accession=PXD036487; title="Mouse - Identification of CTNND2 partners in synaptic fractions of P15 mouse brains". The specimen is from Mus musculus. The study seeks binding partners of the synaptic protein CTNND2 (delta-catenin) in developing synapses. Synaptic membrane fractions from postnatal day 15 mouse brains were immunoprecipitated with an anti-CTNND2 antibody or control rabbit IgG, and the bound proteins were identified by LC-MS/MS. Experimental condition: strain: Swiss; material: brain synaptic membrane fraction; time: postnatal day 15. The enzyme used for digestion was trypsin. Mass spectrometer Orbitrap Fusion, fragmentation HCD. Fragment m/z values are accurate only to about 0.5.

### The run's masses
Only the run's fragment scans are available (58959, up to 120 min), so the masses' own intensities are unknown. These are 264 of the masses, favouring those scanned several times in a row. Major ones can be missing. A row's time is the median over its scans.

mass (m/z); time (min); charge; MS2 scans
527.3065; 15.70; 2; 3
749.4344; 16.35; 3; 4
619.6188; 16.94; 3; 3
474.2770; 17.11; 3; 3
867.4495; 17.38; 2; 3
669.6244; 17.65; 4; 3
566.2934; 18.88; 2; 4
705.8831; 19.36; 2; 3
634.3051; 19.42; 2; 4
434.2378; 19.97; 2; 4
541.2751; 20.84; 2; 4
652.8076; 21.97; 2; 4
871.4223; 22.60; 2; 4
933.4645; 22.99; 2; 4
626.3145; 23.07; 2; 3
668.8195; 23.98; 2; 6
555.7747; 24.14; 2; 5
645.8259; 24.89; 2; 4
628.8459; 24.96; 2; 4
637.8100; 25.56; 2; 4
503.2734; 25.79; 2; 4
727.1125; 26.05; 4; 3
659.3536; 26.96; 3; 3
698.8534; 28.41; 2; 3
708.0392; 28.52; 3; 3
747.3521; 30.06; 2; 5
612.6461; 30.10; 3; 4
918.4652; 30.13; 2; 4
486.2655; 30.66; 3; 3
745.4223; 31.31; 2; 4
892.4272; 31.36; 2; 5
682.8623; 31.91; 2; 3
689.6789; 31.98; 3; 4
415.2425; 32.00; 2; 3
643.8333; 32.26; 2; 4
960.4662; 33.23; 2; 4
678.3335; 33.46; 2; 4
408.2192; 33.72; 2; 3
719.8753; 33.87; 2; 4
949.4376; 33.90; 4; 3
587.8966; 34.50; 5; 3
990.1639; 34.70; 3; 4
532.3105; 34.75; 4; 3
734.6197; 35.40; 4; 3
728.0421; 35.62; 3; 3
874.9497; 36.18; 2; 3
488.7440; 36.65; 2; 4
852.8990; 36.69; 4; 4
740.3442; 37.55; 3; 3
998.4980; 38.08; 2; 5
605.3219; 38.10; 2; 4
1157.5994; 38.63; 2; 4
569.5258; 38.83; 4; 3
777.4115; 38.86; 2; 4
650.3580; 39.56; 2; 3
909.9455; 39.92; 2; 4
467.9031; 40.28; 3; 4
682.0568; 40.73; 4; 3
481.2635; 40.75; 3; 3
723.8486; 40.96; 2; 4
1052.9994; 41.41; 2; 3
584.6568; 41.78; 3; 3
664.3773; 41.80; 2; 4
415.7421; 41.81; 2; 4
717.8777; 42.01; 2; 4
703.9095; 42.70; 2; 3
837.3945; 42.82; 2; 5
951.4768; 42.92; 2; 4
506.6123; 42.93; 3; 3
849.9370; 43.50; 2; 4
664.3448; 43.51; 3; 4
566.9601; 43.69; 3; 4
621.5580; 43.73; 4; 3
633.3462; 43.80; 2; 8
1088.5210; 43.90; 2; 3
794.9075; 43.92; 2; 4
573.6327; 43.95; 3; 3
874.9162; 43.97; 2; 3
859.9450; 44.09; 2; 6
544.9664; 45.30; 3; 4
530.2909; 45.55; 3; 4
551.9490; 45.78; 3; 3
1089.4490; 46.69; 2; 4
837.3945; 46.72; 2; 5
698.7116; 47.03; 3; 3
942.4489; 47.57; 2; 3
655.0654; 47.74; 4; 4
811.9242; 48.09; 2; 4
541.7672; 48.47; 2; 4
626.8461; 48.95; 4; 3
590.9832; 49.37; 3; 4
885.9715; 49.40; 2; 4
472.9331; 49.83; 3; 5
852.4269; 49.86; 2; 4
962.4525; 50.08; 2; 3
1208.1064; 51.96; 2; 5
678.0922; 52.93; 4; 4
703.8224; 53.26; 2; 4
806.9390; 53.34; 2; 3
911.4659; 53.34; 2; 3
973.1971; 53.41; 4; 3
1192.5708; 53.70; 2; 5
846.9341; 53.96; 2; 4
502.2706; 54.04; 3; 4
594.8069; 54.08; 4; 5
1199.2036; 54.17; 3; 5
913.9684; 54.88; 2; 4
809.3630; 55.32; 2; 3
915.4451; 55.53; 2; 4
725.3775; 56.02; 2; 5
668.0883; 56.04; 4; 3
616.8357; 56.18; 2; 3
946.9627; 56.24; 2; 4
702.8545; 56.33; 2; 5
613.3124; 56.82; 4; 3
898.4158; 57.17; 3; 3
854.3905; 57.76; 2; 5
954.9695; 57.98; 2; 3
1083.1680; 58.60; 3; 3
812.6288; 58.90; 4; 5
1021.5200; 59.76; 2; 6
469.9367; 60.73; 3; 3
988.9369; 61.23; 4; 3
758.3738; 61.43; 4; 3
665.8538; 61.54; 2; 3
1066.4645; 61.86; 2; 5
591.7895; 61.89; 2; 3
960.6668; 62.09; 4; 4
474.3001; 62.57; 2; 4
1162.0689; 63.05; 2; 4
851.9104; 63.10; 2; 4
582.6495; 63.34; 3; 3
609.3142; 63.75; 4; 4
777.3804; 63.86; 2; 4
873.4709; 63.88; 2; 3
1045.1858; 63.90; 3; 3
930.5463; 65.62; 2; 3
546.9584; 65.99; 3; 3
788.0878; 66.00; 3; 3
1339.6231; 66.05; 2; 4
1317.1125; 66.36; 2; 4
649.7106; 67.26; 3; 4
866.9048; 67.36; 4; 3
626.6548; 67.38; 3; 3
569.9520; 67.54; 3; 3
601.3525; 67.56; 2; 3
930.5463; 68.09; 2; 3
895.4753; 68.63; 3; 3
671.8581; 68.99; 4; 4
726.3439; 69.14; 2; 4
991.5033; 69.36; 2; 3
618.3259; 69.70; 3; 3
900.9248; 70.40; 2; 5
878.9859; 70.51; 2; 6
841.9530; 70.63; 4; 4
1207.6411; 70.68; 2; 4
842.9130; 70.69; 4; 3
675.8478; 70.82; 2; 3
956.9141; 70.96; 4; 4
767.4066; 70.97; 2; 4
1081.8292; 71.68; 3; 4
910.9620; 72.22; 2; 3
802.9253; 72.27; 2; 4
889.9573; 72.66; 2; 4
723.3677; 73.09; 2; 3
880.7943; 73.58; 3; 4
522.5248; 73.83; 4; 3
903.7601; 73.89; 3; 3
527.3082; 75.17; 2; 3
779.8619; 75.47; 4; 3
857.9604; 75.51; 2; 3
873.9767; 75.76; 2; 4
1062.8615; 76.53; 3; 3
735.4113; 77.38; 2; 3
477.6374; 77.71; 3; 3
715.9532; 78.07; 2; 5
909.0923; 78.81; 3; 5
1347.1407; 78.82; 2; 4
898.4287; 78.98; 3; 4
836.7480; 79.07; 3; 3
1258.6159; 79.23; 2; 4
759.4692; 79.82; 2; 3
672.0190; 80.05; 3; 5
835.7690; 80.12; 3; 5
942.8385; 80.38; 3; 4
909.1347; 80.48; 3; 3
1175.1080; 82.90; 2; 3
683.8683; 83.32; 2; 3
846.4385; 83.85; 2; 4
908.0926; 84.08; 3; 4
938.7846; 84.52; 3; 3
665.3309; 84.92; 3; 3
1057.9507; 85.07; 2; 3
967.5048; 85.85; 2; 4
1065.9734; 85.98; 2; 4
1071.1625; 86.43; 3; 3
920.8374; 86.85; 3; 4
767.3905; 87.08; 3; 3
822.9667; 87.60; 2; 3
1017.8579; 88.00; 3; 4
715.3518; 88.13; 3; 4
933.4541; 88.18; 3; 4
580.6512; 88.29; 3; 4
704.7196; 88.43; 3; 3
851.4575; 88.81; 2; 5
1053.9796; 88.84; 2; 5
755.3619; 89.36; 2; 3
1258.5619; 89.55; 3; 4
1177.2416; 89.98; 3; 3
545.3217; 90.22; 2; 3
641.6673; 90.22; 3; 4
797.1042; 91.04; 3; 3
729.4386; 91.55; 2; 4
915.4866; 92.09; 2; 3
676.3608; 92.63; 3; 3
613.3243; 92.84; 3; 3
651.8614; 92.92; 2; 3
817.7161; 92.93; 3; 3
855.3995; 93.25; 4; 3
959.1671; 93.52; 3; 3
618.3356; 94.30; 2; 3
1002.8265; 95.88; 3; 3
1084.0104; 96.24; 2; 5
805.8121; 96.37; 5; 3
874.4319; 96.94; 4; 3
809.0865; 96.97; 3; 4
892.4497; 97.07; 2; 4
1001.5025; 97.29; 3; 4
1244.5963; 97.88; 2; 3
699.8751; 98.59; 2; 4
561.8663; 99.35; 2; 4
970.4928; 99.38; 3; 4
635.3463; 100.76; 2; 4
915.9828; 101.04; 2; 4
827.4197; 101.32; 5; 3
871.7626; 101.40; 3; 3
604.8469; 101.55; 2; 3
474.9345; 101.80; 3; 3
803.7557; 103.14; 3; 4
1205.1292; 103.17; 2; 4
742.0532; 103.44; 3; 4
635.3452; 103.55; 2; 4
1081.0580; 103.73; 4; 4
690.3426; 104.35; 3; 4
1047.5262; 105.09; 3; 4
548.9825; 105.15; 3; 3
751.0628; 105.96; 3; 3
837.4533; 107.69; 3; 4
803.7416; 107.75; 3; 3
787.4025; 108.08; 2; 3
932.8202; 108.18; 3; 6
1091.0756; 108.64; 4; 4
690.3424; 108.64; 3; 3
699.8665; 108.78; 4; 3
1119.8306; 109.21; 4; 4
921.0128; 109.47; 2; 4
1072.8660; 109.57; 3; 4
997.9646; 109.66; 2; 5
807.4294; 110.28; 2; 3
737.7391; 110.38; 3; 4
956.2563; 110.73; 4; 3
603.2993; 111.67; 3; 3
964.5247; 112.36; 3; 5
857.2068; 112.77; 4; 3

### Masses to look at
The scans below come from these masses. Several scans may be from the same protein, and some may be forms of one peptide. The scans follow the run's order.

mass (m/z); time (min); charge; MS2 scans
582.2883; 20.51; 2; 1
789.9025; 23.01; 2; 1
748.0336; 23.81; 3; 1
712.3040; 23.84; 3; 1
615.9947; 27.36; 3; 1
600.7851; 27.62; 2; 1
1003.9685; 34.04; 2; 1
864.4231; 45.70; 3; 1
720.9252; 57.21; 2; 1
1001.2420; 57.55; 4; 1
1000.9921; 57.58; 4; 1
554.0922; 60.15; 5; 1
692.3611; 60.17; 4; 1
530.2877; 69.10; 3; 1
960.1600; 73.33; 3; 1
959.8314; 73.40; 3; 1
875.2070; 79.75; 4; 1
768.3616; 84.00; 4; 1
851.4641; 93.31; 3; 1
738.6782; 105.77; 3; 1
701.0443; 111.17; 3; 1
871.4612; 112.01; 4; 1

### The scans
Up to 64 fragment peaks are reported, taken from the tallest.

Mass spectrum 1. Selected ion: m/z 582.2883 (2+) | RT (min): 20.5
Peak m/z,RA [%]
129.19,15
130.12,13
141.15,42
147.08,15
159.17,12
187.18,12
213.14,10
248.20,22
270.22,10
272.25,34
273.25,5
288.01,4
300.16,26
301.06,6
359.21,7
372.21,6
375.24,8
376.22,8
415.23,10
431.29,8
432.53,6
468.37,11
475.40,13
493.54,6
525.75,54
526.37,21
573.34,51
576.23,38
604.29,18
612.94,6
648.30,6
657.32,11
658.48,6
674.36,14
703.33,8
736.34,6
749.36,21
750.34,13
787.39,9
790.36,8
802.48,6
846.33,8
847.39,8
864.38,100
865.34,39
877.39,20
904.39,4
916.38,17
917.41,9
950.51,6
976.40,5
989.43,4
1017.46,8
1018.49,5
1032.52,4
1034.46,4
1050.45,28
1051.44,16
Ranking:
#1 IWDTDRETK | 99%
Source protein: Regulatory-associated protein of mTOR (Rptor, Q8K4Q0)
Matched peaks:
y1 147.08
imm. W 159.17
y2 248.20
a2 272.25
b2 300.16
y3-H2O 359.21
y6 2+ 375.24
b3 415.23
y8 2+ 525.75
precursor-H2O 2+ 573.34
y5 648.30
y6 749.36
y6 iso1 750.34
b6 787.39
y7-H2O 846.33
y7 864.38
y7 iso1 865.34
b7 916.38
b7 iso1 917.41
a8 989.43
b8 1017.46
b8 iso1 1018.49
y8-H2O 1032.52
y8 1050.45
y8 iso1 1051.44

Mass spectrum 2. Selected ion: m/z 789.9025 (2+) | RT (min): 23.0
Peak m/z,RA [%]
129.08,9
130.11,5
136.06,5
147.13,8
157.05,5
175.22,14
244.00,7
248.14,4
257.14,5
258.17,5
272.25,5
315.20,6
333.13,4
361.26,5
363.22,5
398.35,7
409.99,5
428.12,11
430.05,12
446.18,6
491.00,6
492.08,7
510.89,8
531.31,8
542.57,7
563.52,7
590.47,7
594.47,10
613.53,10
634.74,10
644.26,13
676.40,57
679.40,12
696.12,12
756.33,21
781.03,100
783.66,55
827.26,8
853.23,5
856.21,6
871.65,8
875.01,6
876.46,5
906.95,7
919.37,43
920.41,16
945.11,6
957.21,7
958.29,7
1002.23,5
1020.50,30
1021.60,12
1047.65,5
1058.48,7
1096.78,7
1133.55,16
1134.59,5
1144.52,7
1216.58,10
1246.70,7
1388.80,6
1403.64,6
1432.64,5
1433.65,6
Ranking:
#1 STGSLLTPSRSESEK | 99%
Source protein: Rho GTPase-activating protein 21 (Arhgap21, Q6DFV3)
Matched peaks:
y1-H2O 129.08
y1 147.13
b4-H2O 315.20
b4 333.13
y3 363.22
b5-H2O 428.12
b5 446.18
y4 492.08
y9 2+ 510.89
a6 531.31
y13 2+ 696.12
precursor-H2O 2+ 781.03
y8 919.37
y8 iso1 920.41
y9 1020.50
y9 iso1 1021.60
y10 1133.55
y10 iso1 1134.59
b12 1216.58
y11 1246.70
b14 1432.64

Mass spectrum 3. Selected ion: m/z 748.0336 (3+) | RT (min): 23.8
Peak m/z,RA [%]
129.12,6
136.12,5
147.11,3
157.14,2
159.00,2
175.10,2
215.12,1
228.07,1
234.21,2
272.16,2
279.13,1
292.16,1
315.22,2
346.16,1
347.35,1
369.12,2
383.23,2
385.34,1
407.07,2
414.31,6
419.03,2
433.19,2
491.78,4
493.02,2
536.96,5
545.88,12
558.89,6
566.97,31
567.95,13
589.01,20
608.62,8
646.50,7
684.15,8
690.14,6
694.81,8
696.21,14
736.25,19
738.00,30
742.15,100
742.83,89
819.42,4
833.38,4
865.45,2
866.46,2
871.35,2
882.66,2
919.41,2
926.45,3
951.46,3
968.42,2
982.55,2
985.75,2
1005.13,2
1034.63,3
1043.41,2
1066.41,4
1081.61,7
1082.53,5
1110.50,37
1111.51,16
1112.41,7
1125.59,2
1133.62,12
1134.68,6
Ranking:
#1 WSGFTEQDDRRGIHERPR | 99%
Source protein: Rho GTPase-activating protein 21 (Arhgap21, Q6DFV3)
Matched peaks:
y1-H2O 157.14
y1 175.10
y2 272.16
y9 2+ 589.01
y10 2+ 646.50
b17-H2O 3+ 684.15
y11-H2O 2+ 694.81
precursor-H2O 3+ 742.15
b7-NH3 819.42
b8 951.46
b17 2+ 1034.63
b9 1066.41

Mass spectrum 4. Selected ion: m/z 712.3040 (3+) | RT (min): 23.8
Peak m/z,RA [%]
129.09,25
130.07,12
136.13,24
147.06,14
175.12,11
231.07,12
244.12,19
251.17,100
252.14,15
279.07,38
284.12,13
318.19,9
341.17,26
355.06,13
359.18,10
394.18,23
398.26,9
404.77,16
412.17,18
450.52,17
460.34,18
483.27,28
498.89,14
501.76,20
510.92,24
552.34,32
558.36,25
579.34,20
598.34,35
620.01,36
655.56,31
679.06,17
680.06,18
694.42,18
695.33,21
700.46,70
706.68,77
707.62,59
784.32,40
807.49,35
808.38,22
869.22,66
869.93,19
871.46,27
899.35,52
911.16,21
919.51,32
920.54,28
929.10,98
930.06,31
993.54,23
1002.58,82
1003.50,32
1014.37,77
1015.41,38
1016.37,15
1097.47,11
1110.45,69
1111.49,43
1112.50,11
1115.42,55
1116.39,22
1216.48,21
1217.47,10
Ranking:
#1 MFDKGPDQTTDDADDAAGHK | 99%
Source protein: Regulatory-associated protein of mTOR (Rptor, Q8K4Q0)
Matched peaks:
y1-H2O 129.09
y1 147.06
a2 251.17
b2 279.07
y2 284.12
y3 341.17
b3 or y4-H2O 394.18
y4 412.17
b8 2+ 460.34
y5 483.27
b9 2+ 510.92
b10-H2O 2+ 552.34
y11 2+ 558.36
b5 579.34
y6 598.34
y7-H2O 695.33
y8 784.32
y16 2+ 807.49
y17 2+ 871.46
y9 899.35
b8 919.51
y18 2+ 929.10
y19-H2O 2+ 993.54
y19 2+ 1002.58
y10 1014.37
y10 iso1 1015.41
y11 1115.42
y11 iso1 1116.39
y12 1216.48
y12 iso1 1217.47

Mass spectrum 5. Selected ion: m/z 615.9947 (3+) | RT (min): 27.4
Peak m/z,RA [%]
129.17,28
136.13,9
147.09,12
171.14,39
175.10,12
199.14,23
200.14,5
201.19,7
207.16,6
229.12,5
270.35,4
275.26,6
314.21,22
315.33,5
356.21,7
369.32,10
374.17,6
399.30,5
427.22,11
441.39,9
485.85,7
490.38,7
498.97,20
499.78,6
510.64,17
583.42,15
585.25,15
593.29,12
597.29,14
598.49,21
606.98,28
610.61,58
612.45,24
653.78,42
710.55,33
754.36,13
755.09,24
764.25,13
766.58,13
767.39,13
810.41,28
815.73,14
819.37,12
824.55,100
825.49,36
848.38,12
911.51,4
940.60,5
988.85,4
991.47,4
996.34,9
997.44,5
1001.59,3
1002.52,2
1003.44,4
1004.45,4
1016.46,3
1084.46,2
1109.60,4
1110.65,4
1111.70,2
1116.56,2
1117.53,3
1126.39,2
Ranking:
#1 VVDLLANRNNPSGPSHR | 99%
Source protein: Rho GTPase-activating protein 21 (Arhgap21, Q6DFV3)
Matched peaks:
a2 171.14
y1 175.10
b2 199.14
b3 314.21
y7 2+ 369.32
b4 427.22
b8 2+ 441.39
a6 or y16 3+ 583.42
b6-H2O 593.29
y12 2+ 653.78
y13 2+ 710.55
y14 2+ 767.39
y15 2+ 824.55
b10 1109.60
b10 iso1 1110.65

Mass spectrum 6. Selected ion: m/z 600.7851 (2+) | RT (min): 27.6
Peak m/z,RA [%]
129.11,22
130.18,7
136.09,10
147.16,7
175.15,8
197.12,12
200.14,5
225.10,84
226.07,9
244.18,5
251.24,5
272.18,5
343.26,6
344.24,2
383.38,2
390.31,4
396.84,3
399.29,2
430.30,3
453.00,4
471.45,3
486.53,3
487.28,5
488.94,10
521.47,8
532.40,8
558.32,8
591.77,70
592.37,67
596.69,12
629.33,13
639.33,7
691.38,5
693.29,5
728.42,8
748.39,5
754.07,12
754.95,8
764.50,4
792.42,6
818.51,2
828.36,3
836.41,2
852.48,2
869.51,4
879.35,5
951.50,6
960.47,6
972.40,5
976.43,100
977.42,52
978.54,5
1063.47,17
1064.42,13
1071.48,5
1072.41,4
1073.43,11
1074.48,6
Ranking:
#1 HSPMNLMGTGR | 99%
Source protein: Dedicator of cytokinesis protein 3 (Dock3, Q8CIQ7)
Matched peaks:
y1 175.15
a2 197.12
b2 225.10
y4 390.31
y9 2+ 488.94
y10 2+ 532.40
precursor-H2O 2+ 591.77
y7 748.39
y8 879.35
b9-H2O 951.50
y9 976.43
y9 iso1 977.42
y10 1063.47
y10 iso1 1064.42

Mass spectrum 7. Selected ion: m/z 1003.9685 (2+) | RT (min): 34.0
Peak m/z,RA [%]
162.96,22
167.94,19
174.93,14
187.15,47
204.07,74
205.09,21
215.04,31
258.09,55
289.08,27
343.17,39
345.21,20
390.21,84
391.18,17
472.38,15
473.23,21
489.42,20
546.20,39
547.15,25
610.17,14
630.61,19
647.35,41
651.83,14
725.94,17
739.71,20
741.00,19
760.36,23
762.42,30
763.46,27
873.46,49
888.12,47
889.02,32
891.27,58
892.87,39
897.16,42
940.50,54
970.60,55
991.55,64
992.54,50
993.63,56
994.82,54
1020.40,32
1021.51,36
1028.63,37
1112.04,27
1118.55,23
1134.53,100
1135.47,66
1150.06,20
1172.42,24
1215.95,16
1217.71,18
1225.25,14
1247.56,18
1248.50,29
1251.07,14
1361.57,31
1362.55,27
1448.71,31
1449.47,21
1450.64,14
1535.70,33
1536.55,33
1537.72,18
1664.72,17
Ranking:
#1 TIQESSNLNEEDTGVTNR | 99%
Source protein: Rho GTPase-activating protein 21 (Arhgap21, Q6DFV3)
Matched peaks:
a2 187.15
b2 215.04
y2 289.08
b3 343.17
y3 390.21
y3 iso1 391.18
b4 472.38
y4 489.42
y5 546.20
y6 647.35
b7 760.36
y7 762.42
b8 873.46
y8 891.27
y16 2+ 897.16
y9 1020.40
y10 1134.53
y10 iso1 1135.47
y11 1247.56
y12 1361.57
y12 iso1 1362.55
y13 1448.71
y14 1535.70
y14 iso1 1536.55
y15 1664.72

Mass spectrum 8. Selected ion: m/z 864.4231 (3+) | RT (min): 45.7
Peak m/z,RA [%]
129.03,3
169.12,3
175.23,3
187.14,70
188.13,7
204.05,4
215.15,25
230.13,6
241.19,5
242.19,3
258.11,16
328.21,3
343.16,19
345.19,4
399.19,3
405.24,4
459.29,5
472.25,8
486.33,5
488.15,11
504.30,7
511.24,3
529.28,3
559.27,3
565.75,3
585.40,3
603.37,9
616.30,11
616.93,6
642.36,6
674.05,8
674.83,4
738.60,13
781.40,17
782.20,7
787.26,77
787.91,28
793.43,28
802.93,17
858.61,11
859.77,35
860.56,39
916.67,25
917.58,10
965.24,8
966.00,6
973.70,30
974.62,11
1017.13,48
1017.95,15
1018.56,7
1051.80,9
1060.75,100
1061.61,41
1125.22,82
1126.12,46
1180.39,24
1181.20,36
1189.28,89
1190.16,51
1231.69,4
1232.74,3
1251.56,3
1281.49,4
Relative to scan 7, the neutral mass is about 584.33 Da heavier. The peaks in common include scan 7's b2, b3 and b4. Shifted by that mass, divided by the ion's charge: scan 7's y6 to 1231.69 (y11 here), y16 2+ to 1189.28 (y21 2+ here).
Ranking:
#1 TIQESSNLNEEDTGVTNRDLISR | 99%
Source protein: Rho GTPase-activating protein 21 (Arhgap21, Q6DFV3)
Matched peaks:
y1 175.23
a2 187.14
b2 215.15
b3 343.16
b4 472.25
y4 or y8 2+ 488.15
b5 559.27
y10 2+ 565.75
y5-H2O 585.40
y5 603.37
y11 2+ 616.30
y12 2+ 674.05
y13 2+ 738.60
y21 3+ 793.43
y14 2+ 802.93
precursor-H2O 3+ 858.61
b16 2+ or y15 2+ 859.77
y16 2+ 916.67
y17 2+ 973.70
y18 2+ 1017.13
y19 2+ 1060.75
y20 2+ 1125.22
y21-H2O 2+ or y21-NH3 2+ 1180.39
y21 2+ 1189.28
y11 1231.69
y11 iso1 1232.74

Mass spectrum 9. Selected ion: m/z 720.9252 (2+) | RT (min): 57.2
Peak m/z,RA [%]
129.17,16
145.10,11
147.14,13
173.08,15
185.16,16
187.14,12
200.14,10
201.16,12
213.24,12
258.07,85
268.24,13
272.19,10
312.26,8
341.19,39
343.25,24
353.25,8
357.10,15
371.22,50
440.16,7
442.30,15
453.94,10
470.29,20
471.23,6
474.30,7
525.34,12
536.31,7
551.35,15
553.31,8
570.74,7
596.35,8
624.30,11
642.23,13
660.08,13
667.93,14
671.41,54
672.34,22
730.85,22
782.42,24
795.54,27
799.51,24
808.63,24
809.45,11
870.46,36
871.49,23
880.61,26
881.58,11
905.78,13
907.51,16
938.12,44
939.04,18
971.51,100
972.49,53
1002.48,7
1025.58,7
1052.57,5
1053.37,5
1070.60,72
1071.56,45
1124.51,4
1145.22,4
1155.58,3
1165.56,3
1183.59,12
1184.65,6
Ranking:
#1 SGLIVTAQPLNTVK | 99%
Source protein: Protocadherin Fat 3 (Fat3, Q8BNA6)
Matched peaks:
y1-H2O 129.17
b2 145.10
y1 147.14
b3 258.07
a4 343.25
b4-H2O 353.25
b4 371.22
a5 442.30
b5 470.29
b5 iso1 471.23
y10 2+ 536.31
b6-H2O 553.31
b7-H2O 624.30
b7 642.23
y6 671.41
y6 iso1 672.34
y7-NH3 782.42
y7 799.51
y8 870.46
y8 iso1 871.49
y9 971.51
y9 iso1 972.49
y10-H2O 1052.57
y10 1070.60
y10 iso1 1071.56
y11-H2O 1165.56
y11 1183.59
y11 iso1 1184.65

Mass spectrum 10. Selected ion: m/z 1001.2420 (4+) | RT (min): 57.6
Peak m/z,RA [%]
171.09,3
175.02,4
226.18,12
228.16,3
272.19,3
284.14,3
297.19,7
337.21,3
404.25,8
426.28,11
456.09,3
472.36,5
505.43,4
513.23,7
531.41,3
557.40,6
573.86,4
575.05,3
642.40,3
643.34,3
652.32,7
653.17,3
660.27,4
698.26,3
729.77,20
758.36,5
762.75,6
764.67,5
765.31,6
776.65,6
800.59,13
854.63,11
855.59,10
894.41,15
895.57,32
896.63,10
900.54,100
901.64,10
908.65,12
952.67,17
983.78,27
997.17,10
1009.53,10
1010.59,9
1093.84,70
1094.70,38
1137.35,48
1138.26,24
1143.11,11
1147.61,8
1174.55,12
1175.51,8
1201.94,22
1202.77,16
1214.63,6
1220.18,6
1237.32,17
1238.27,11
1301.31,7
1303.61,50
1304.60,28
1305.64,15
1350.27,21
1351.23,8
Ranking:
#1 TSASDLSRGEGLEPQAESPSVLGTPISTHSPPSQQPEAR as its M+1 isotope | 60%
#2 TSASDLSRGEGLEPQAESPSVLGTPISTHSPPSQ[Deamidated]QPEAR | 10%
#3 TSASDLSRGEGLEPQAESPSVLGTPISTHSPPSQQ[Deamidated]PEAR | 10%
#4 TSASDLSRGEGLEPQ[Deamidated]AESPSVLGTPISTHSPPSQQPEAR | 5%
#5 anything else | 15%
Source protein: Rho GTPase-activating protein 21 (Arhgap21, Q6DFV3)
Matched peaks, taking the likeliest candidate:
b2-H2O 171.09
y1 175.02
y2-H2O 228.16
y4 472.36
y9 2+ 505.43
b11 2+ 531.41
b6-H2O 557.40
b13 2+ 652.32
y21 3+ 729.77
b16 2+ 800.59
y8-H2O or y26-H2O 3+ 894.41
y17 2+ 895.57
y26 3+ 900.54
b18 2+ 908.65
y9 1009.53
y21 2+ 1093.84
y22 2+ 1137.35
y33 3+ 1143.11
b12 1174.55
b12 iso1 1175.51
y23 2+ 1201.94
y24 2+ 1237.32
y25 2+ 1301.31
b13 1303.61
b13 iso1 1304.60

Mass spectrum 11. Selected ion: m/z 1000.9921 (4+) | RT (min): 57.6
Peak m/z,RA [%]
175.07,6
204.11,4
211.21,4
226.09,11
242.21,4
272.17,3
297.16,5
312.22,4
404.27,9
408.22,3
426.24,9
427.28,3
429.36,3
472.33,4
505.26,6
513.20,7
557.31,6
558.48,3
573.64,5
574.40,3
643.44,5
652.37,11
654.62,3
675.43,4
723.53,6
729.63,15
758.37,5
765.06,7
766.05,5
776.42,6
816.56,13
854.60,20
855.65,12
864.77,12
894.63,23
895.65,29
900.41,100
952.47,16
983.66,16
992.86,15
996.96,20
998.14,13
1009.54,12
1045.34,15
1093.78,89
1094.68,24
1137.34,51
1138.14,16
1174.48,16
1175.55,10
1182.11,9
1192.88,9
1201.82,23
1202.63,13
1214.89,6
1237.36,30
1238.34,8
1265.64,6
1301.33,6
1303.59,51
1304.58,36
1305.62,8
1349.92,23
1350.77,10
Ranking:
#1 TSASDLSRGEGLEPQAESPSVLGTPISTHSPPSQQPEAR | 90%
Source protein: Rho GTPase-activating protein 21 (Arhgap21, Q6DFV3)
Matched peaks:
y1 175.07
b3-H2O 242.21
y7 2+ 408.22
y4 472.33
y9 2+ 505.26
b6-H2O 557.31
b13 2+ 652.37
y21 3+ 729.63
b15 2+ 765.06
y15 2+ 816.56
b17 2+ 864.77
y17 2+ 895.65
y26 3+ 900.41
y9 1009.54
y20 2+ 1045.34
y21 2+ 1093.78
y22 2+ 1137.34
b12 1174.48
b12 iso1 1175.55
y23 2+ 1201.82
y24 2+ 1237.36
y25 2+ 1301.33
b13 1303.59
b13 iso1 1304.58
y26 2+ 1349.92

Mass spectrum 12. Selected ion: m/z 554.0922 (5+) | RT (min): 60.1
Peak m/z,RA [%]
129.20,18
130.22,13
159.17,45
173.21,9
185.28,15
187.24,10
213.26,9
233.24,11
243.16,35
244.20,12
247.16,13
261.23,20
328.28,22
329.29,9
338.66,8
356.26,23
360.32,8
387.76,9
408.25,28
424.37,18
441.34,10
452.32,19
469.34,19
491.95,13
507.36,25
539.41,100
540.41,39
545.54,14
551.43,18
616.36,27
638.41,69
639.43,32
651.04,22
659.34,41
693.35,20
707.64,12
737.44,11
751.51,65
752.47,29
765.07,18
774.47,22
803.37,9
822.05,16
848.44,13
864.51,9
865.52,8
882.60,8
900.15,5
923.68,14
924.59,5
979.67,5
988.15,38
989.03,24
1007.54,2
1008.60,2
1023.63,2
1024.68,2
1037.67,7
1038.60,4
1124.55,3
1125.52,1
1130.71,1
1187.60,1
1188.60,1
Ranking:
#1 VLFHYNGHGVPRPTVNGEVWVFNK | 99%
Source protein: Regulatory-associated protein of mTOR (Rptor, Q8K4Q0)
Matched peaks:
y1-H2O 129.20
imm. W 159.17
a2 185.28
b2 213.26
y2-H2O 243.16
y2 261.23
b3 360.32
b6 2+ 387.76
y3 408.25
a4 469.34
y4 507.36
b17 3+ 616.36
b18 3+ 659.34
y5 693.35
b6 774.47
y14 2+ 822.05
y16 2+ 900.15
b17 2+ 923.68
b18 2+ 988.15
b9-H2O 1007.54
b9-H2O iso1 1008.60
b19 2+ 1037.67
b10 1124.55
b10 iso1 1125.52

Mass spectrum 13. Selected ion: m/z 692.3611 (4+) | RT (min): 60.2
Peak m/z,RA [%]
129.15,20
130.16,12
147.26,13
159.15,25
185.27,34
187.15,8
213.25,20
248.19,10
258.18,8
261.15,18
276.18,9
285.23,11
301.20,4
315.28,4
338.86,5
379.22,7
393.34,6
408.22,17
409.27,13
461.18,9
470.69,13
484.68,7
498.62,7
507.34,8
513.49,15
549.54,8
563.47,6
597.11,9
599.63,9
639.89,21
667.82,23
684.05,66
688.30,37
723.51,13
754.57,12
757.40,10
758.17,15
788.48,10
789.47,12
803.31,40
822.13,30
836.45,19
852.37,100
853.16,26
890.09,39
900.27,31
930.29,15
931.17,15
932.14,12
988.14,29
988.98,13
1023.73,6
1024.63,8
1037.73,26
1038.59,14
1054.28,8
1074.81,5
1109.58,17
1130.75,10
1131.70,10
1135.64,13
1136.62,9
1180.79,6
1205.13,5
The same neutral mass as scan 12, in a different charge state and at about the same time. The peaks in common include that scan's b2, b19 2+, y2, y3, y4, y14 2+ and y16 2+.
Ranking:
#1 VLFHYNGHGVPRPTVNGEVWVFNK | 99%
Source protein: Regulatory-associated protein of mTOR (Rptor, Q8K4Q0)
Matched peaks:
y1-H2O 129.15
y1 147.26
imm. W 159.15
a2 185.27
b2 213.25
y2 261.15
y3 408.22
b8 2+ 484.68
y4 507.34
b9 2+ 513.49
precursor-H2O 4+ 688.30
b6-NH3 or y20 3+ 757.40
b14 2+ 788.48
y21 3+ 803.31
y14 2+ 822.13
b22 3+ 836.45
y22 3+ 852.37
y23 3+ 890.09
y16 2+ 900.27
b18 2+ or y18-H2O 2+ 988.14
b19 2+ 1037.73
y19 2+ 1054.28
b20 2+ 1130.75
y20 2+ 1135.64

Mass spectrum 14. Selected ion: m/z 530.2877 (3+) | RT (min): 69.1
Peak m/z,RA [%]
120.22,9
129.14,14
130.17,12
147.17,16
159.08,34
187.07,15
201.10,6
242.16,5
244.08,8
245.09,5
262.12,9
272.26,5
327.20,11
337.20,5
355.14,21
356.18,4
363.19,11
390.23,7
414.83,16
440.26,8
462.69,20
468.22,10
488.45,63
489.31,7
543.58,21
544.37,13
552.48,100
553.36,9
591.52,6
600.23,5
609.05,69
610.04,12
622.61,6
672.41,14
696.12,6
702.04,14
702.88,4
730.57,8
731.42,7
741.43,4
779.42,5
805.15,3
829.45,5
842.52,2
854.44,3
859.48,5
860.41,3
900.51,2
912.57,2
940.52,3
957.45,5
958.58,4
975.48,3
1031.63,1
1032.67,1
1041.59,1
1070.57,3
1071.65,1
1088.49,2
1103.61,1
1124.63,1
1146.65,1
Ranking:
#1 EGWLQFRPLVTDK | 99%
Source protein: Rho GTPase-activating protein 21 (Arhgap21, Q6DFV3)
Matched peaks:
imm. F 120.22
y1-H2O 129.14
y1 147.17
imm. W 159.08
b2 187.07
y2-H2O or b4 2+ 244.08
y2 262.12
b3-H2O 355.14
b3-H2O iso1 356.18
y3 363.19
y7 2+ 414.83
b4-H2O 468.22
y8 2+ 488.45
y9 2+ 552.48
y10 2+ 609.05
y6 672.41
y11 2+ 702.04
y12 2+ 730.57
y8 975.48
y9 1103.61

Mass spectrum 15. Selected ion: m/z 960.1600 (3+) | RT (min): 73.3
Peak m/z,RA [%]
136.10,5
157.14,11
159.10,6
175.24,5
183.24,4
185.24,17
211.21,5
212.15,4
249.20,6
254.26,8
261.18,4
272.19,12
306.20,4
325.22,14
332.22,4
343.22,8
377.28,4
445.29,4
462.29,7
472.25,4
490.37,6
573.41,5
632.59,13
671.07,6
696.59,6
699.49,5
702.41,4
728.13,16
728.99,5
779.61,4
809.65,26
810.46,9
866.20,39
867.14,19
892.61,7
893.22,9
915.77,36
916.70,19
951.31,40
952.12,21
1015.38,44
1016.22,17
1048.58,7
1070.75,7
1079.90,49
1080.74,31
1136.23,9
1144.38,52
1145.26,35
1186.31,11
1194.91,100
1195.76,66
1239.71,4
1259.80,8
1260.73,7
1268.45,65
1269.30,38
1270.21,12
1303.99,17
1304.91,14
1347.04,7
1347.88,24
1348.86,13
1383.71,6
Ranking:
#1 LASAFTEEQAVLYN[Deamidated]QRVEEISPNIR | 55%
#2 LASAFTEEQAVLYNQ[Deamidated]RVEEISPNIR | 25%
#3 LASAFTEEQ[Deamidated]AVLYNQRVEEISPNIR | 10%
These differ only in where the modification sits.
Source protein: Signal recognition particle subunit SRP68 (Srp68, Q8BMA6)
Matched peaks, taking the likeliest candidate:
imm. Y 136.10
a2 or y1-H2O 157.14
y1 175.24
b2 185.24
b3-H2O 254.26
b3 272.19
b4-H2O 325.22
b4 343.22
a5 462.29
b5-H2O 472.25
b5 490.37
b6-H2O 573.41
y11 2+ 671.07
y6 699.49
b7-H2O 702.41
y12 2+ 728.13
y14 2+ 866.20
y15 2+ 915.77
y16 2+ 951.31
y17 2+ 1015.38
b10 1048.58
y18 2+ 1079.90
y19 2+ 1144.38
y20-H2O 2+ 1186.31
y20 2+ 1194.91
y21-H2O 2+ 1259.80
y21 2+ 1268.45
y22 2+ 1303.99
y23 2+ 1347.88

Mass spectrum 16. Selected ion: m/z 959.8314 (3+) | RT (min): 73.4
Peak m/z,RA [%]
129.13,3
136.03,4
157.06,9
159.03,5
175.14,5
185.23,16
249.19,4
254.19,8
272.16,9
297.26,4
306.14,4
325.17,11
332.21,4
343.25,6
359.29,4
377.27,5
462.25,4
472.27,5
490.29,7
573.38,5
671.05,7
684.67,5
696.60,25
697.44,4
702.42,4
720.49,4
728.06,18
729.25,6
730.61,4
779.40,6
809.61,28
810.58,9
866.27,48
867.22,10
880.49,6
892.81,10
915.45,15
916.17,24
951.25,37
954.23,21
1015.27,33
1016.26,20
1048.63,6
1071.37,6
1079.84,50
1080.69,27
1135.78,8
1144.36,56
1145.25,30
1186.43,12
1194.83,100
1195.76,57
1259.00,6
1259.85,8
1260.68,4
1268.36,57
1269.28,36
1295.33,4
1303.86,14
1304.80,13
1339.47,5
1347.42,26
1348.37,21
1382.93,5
Ranking:
#1 LASAFTEEQAVLYNQRVEEISPNIR | 99%
Source protein: Signal recognition particle subunit SRP68 (Srp68, Q8BMA6)
Matched peaks:
imm. Y 136.03
a2 or y1-H2O 157.06
y1 175.14
b2 185.23
b3-H2O 254.19
b3 272.16
b4-H2O 325.17
b4 343.25
a5 462.25
b5-H2O 472.27
b5 490.29
b6-H2O 573.38
b7-H2O 702.42
b7 720.49
y12 2+ 728.06
y13 2+ 809.61
y14 2+ 866.27
y15 2+ 915.45
y16 2+ 951.25
precursor-H2O 3+ 954.23
y17 2+ 1015.27
b10 1048.63
y18 2+ 1079.84
y19 2+ 1144.36
y20 2+ 1194.83
y21 2+ 1268.36
y22 2+ 1303.86
y23 2+ 1347.42
y24 2+ 1382.93

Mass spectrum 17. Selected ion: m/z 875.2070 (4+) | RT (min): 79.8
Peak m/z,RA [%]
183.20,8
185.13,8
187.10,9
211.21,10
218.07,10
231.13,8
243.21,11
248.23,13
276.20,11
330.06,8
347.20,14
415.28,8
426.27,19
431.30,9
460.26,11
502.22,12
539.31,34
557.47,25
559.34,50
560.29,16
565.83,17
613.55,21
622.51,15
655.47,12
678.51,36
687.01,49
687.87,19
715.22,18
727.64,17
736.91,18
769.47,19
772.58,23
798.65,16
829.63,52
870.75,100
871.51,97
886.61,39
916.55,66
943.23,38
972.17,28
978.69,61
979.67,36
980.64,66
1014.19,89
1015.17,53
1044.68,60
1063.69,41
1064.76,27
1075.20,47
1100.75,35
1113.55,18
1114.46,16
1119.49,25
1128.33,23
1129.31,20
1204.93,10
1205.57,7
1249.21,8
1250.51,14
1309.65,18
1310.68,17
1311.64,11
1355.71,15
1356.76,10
Ranking:
#1 QFALQREQELEVAAINPNHPLAQMPLPPSMK | 99%
Source protein: Regulatory-associated protein of mTOR (Rptor, Q8K4Q0)
Matched peaks:
y3 2+ 183.20
a2 248.23
b2 276.20
b3-NH3 330.06
b3 347.20
b4 460.26
y5 559.34
y5 iso1 560.29
b9 2+ 565.83
b10 2+ 622.51
y12 2+ or y6-NH3 655.47
b11 2+ 687.01
y7 769.47
y15 2+ 829.63
precursor-H2O 4+ 870.75
y16 2+ 886.61
y17 2+ 943.23
y18 2+ 978.69
b26 3+ 980.64
y19 2+ 1014.19
y20 2+ 1063.69
y29 3+ 1075.20
b9-NH3 1113.55
b9-NH3 iso1 1114.46
y21 2+ 1128.33
y23 2+ 1249.21
y12 1309.65
y12 iso1 1310.68
b11-NH3 1355.71
b11-NH3 iso1 1356.76

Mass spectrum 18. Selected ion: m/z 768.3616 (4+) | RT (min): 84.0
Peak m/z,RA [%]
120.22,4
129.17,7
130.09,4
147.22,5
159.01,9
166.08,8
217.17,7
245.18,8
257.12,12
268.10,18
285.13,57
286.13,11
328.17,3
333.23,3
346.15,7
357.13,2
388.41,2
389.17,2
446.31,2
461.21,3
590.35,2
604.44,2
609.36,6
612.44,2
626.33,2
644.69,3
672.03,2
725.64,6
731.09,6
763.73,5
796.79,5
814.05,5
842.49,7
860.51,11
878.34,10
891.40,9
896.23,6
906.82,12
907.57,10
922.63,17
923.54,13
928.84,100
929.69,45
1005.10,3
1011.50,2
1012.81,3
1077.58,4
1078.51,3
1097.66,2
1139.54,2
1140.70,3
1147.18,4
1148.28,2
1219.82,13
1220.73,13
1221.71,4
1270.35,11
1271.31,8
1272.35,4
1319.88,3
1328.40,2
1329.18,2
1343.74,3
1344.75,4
Ranking:
#1 FHPFTPCIAVADKDSICFWDWEKGEK as its M+1 isotope | 90%
Source protein: Regulatory-associated protein of mTOR (Rptor, Q8K4Q0)
Matched peaks:
y1-H2O 129.17
y1 147.22
imm. W 159.01
a2 257.12
b2-NH3 268.10
b2 285.13
y3 333.23
y7 2+ 446.31
y4 461.21
y5 590.35
y7 891.40
y8 1077.58
y8 iso1 1078.51
y21 2+ 1220.73
y23 2+ 1344.75

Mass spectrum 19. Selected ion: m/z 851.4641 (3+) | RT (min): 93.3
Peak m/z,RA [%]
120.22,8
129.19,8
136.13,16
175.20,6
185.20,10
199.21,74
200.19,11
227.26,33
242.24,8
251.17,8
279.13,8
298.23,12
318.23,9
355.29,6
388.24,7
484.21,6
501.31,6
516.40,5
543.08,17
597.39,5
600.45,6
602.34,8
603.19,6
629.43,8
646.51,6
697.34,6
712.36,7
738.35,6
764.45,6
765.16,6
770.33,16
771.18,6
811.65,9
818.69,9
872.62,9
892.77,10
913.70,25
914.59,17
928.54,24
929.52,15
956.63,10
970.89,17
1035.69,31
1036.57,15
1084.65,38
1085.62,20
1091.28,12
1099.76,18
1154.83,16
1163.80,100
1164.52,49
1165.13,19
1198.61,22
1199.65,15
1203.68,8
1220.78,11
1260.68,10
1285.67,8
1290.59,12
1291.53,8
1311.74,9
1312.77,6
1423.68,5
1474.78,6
Ranking:
#1 IISGNELGFFYLNPDSGVLQLKK | 99%
Source protein: Protocadherin Fat 3 (Fat3, Q8BNA6)
Matched peaks:
imm. F 120.22
y1-H2O 129.19
imm. Y 136.13
a2 199.21
b2 227.26
y3 388.24
y4 516.40
y10 2+ 543.08
b6-NH3 597.39
y5 629.43
y13 2+ 738.35
y14 2+ 811.65
y8 872.62
y16 2+ 913.70
y10 1084.65
y10 iso1 1085.62
y21-H2O 2+ 1154.83
y21 2+ 1163.80
y11 1198.61
y11 iso1 1199.65
b22 2+ 1203.68
y12 1311.74
y12 iso1 1312.77
y13 1474.78

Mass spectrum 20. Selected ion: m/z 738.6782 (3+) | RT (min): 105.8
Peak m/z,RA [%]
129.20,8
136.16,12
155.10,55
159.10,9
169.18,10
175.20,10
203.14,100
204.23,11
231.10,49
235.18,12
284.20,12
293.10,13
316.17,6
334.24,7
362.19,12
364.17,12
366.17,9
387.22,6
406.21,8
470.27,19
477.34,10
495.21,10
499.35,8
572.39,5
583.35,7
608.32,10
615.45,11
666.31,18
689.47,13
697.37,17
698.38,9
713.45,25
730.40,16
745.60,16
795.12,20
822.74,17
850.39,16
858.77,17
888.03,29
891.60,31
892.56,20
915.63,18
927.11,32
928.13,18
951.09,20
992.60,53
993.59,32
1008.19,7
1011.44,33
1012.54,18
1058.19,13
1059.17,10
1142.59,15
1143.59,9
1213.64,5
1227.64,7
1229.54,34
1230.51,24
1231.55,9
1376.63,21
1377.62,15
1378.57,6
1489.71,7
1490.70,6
Ranking:
#1 VMMAYELFSMWQNLGEHK | 99%
Source protein: Dedicator of cytokinesis protein 3 (Dock3, Q8CIQ7)
Matched peaks:
y1-H2O 129.20
imm. Y 136.16
imm. W 159.10
a2 203.14
b2 231.10
y2 284.20
a3 334.24
b3 362.19
y4 470.27
y5 583.35
y10 2+ 615.45
y6 697.37
y6 iso1 698.38
y12 2+ 745.60
y14 2+ 891.60
y15 2+ 927.11
y16 2+ 992.60
y8 1011.44
y8 iso1 1012.54
y17 2+ 1058.19
y9 1142.59
y9 iso1 1143.59
y10 1229.54
y10 iso1 1230.51
y11 1376.63
y11 iso1 1377.62
y12 1489.71
y12 iso1 1490.70

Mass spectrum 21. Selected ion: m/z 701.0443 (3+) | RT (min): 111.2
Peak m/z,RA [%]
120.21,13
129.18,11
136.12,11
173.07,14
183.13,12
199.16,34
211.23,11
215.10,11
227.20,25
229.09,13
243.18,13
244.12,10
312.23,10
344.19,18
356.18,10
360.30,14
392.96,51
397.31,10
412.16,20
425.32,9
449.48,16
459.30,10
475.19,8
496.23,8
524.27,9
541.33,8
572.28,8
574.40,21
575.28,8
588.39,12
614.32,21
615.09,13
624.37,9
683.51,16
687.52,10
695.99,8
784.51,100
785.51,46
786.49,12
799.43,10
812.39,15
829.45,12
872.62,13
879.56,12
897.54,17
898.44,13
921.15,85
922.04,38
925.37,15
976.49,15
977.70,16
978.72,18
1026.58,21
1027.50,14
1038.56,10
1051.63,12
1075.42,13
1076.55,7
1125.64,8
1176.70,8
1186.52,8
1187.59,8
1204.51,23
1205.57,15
Ranking:
#1 DGGNPSLSTFVELPITIVNK | 99%
Source protein: Protocadherin Fat 3 (Fat3, Q8BNA6)
Matched peaks:
imm. F 120.21
y1-H2O 129.18
b2 173.07
y2-H2O 243.18
b4 344.19
y3 360.30
y7 2+ 392.96
y8 2+ 449.48
y5 574.40
y5 iso1 575.28
b7-NH3 624.37
y6 or y12 2+ 687.52
y7 784.51
y7 iso1 785.51
b9-NH3 812.39
b9 829.45
y16 2+ or y8-H2O 879.56
y8 897.54
b18 2+ 921.15
b10 976.49
y9 1026.58
y9 iso1 1027.50
b11 1075.42
b11 iso1 1076.55
y10 1125.64
b12-H2O 1186.52
b12 1204.51
b12 iso1 1205.57

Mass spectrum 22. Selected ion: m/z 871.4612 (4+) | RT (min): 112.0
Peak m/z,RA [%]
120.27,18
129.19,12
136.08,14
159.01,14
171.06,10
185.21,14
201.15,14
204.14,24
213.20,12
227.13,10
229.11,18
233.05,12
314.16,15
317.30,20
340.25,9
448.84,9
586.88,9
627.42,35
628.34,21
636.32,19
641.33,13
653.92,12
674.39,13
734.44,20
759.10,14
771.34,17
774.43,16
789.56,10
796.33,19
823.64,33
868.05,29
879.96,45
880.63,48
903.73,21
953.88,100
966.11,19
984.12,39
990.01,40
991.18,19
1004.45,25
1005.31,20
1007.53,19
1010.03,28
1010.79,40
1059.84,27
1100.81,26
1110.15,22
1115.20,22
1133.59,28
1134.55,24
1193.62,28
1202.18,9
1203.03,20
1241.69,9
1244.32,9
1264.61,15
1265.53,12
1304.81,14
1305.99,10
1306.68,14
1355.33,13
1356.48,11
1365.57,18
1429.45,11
Ranking:
#1 VIEESTHKPTAIPLEIFIVTMEDDFPGGVIGK | 99%
Source protein: Protocadherin Fat 3 (Fat3, Q8BNA6)
Matched peaks:
y1-H2O 129.19
a2 185.21
y2 204.14
b2 213.20
a3 or y7 2+ 314.16
y3 317.30
y7 627.42
b17 3+ 636.32
b6-H2O 641.33
b12 2+ 653.92
b14 2+ 759.10
y8 774.43
y15 2+ 789.56
b7 796.33
b15 2+ 823.64
b16 2+ 879.96
b17 2+ 953.88
y18 2+ 984.12
b18 2+ 1010.03
b19 2+ 1059.84
b20 2+ 1110.15
y11 1133.59
y11 iso1 1134.55
b11 1193.62
y12 1264.61
y12 iso1 1265.53
b12 1306.68
b24 2+ 1355.33
y13 1365.57

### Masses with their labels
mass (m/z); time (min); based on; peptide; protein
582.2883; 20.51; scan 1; IWDTDRETK; Rptor
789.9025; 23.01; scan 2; STGSLLTPSRSESEK; Arhgap21
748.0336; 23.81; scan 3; WSGFTEQDDRRGIHERPR; Arhgap21
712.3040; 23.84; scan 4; MFDKGPDQTTDDADDAAGHK; Rptor
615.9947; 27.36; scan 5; VVDLLANRNNPSGPSHR; Arhgap21
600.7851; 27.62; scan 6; HSPMNLMGTGR; Dock3
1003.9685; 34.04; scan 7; TIQESSNLNEEDTGVTNR; Arhgap21
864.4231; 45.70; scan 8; TIQESSNLNEEDTGVTNRDLISR; Arhgap21
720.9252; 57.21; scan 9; SGLIVTAQPLNTVK; Fat3
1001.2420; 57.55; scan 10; TSASDLSRGEGLEPQAESPSVLGTPISTHSPPSQQPEAR as its M+1 isotope (modification uncertain); Arhgap21
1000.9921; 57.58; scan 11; TSASDLSRGEGLEPQAESPSVLGTPISTHSPPSQQPEAR; Arhgap21
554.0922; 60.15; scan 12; VLFHYNGHGVPRPTVNGEVWVFNK; Rptor
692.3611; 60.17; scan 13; VLFHYNGHGVPRPTVNGEVWVFNK; Rptor
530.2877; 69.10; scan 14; EGWLQFRPLVTDK; Arhgap21
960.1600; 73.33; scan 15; LASAFTEEQAVLYN[Deamidated]QRVEEISPNIR (site uncertain); Srp68
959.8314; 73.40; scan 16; LASAFTEEQAVLYNQRVEEISPNIR; Srp68
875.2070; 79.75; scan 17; QFALQREQELEVAAINPNHPLAQMPLPPSMK; Rptor
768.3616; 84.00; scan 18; FHPFTPCIAVADKDSICFWDWEKGEK as its M+1 isotope; Rptor
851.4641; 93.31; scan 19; IISGNELGFFYLNPDSGVLQLKK; Fat3
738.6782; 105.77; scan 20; VMMAYELFSMWQNLGEHK; Dock3
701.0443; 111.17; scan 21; DGGNPSLSTFVELPITIVNK; Fat3
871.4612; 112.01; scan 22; VIEESTHKPTAIPLEIFIVTMEDDFPGGVIGK; Fat3

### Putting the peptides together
- Scans 1, 4, 12, 13, 17 and 18: 5 peptides of Regulatory-associated protein of mTOR (Rptor, Q8K4Q0). These scans cover residues 146-169, 208-238, 929-948, 1031-1056 and 1149-1157 of its 1335 residues.
- Scans 2, 3, 5, 7, 8, 10, 11 and 14: 7 peptides of Rho GTPase-activating protein 21 (Arhgap21, Q6DFV3). These scans cover residues 277-293, 523-540, 929-941, 1028-1050, 1729-1743 and 1847-1885 of its 1945 residues.
- Scans 6 and 20: 2 peptides of Dedicator of cytokinesis protein 3 (Dock3, Q8CIQ7). These scans cover residues 1068-1085 and 1665-1675 of its 2027 residues.
- Scans 9, 19, 21 and 22: 4 peptides of Protocadherin Fat 3 (Fat3, Q8BNA6). These scans cover residues 425-438, 614-636, 2161-2180 and 3540-3571 of its 4555 residues.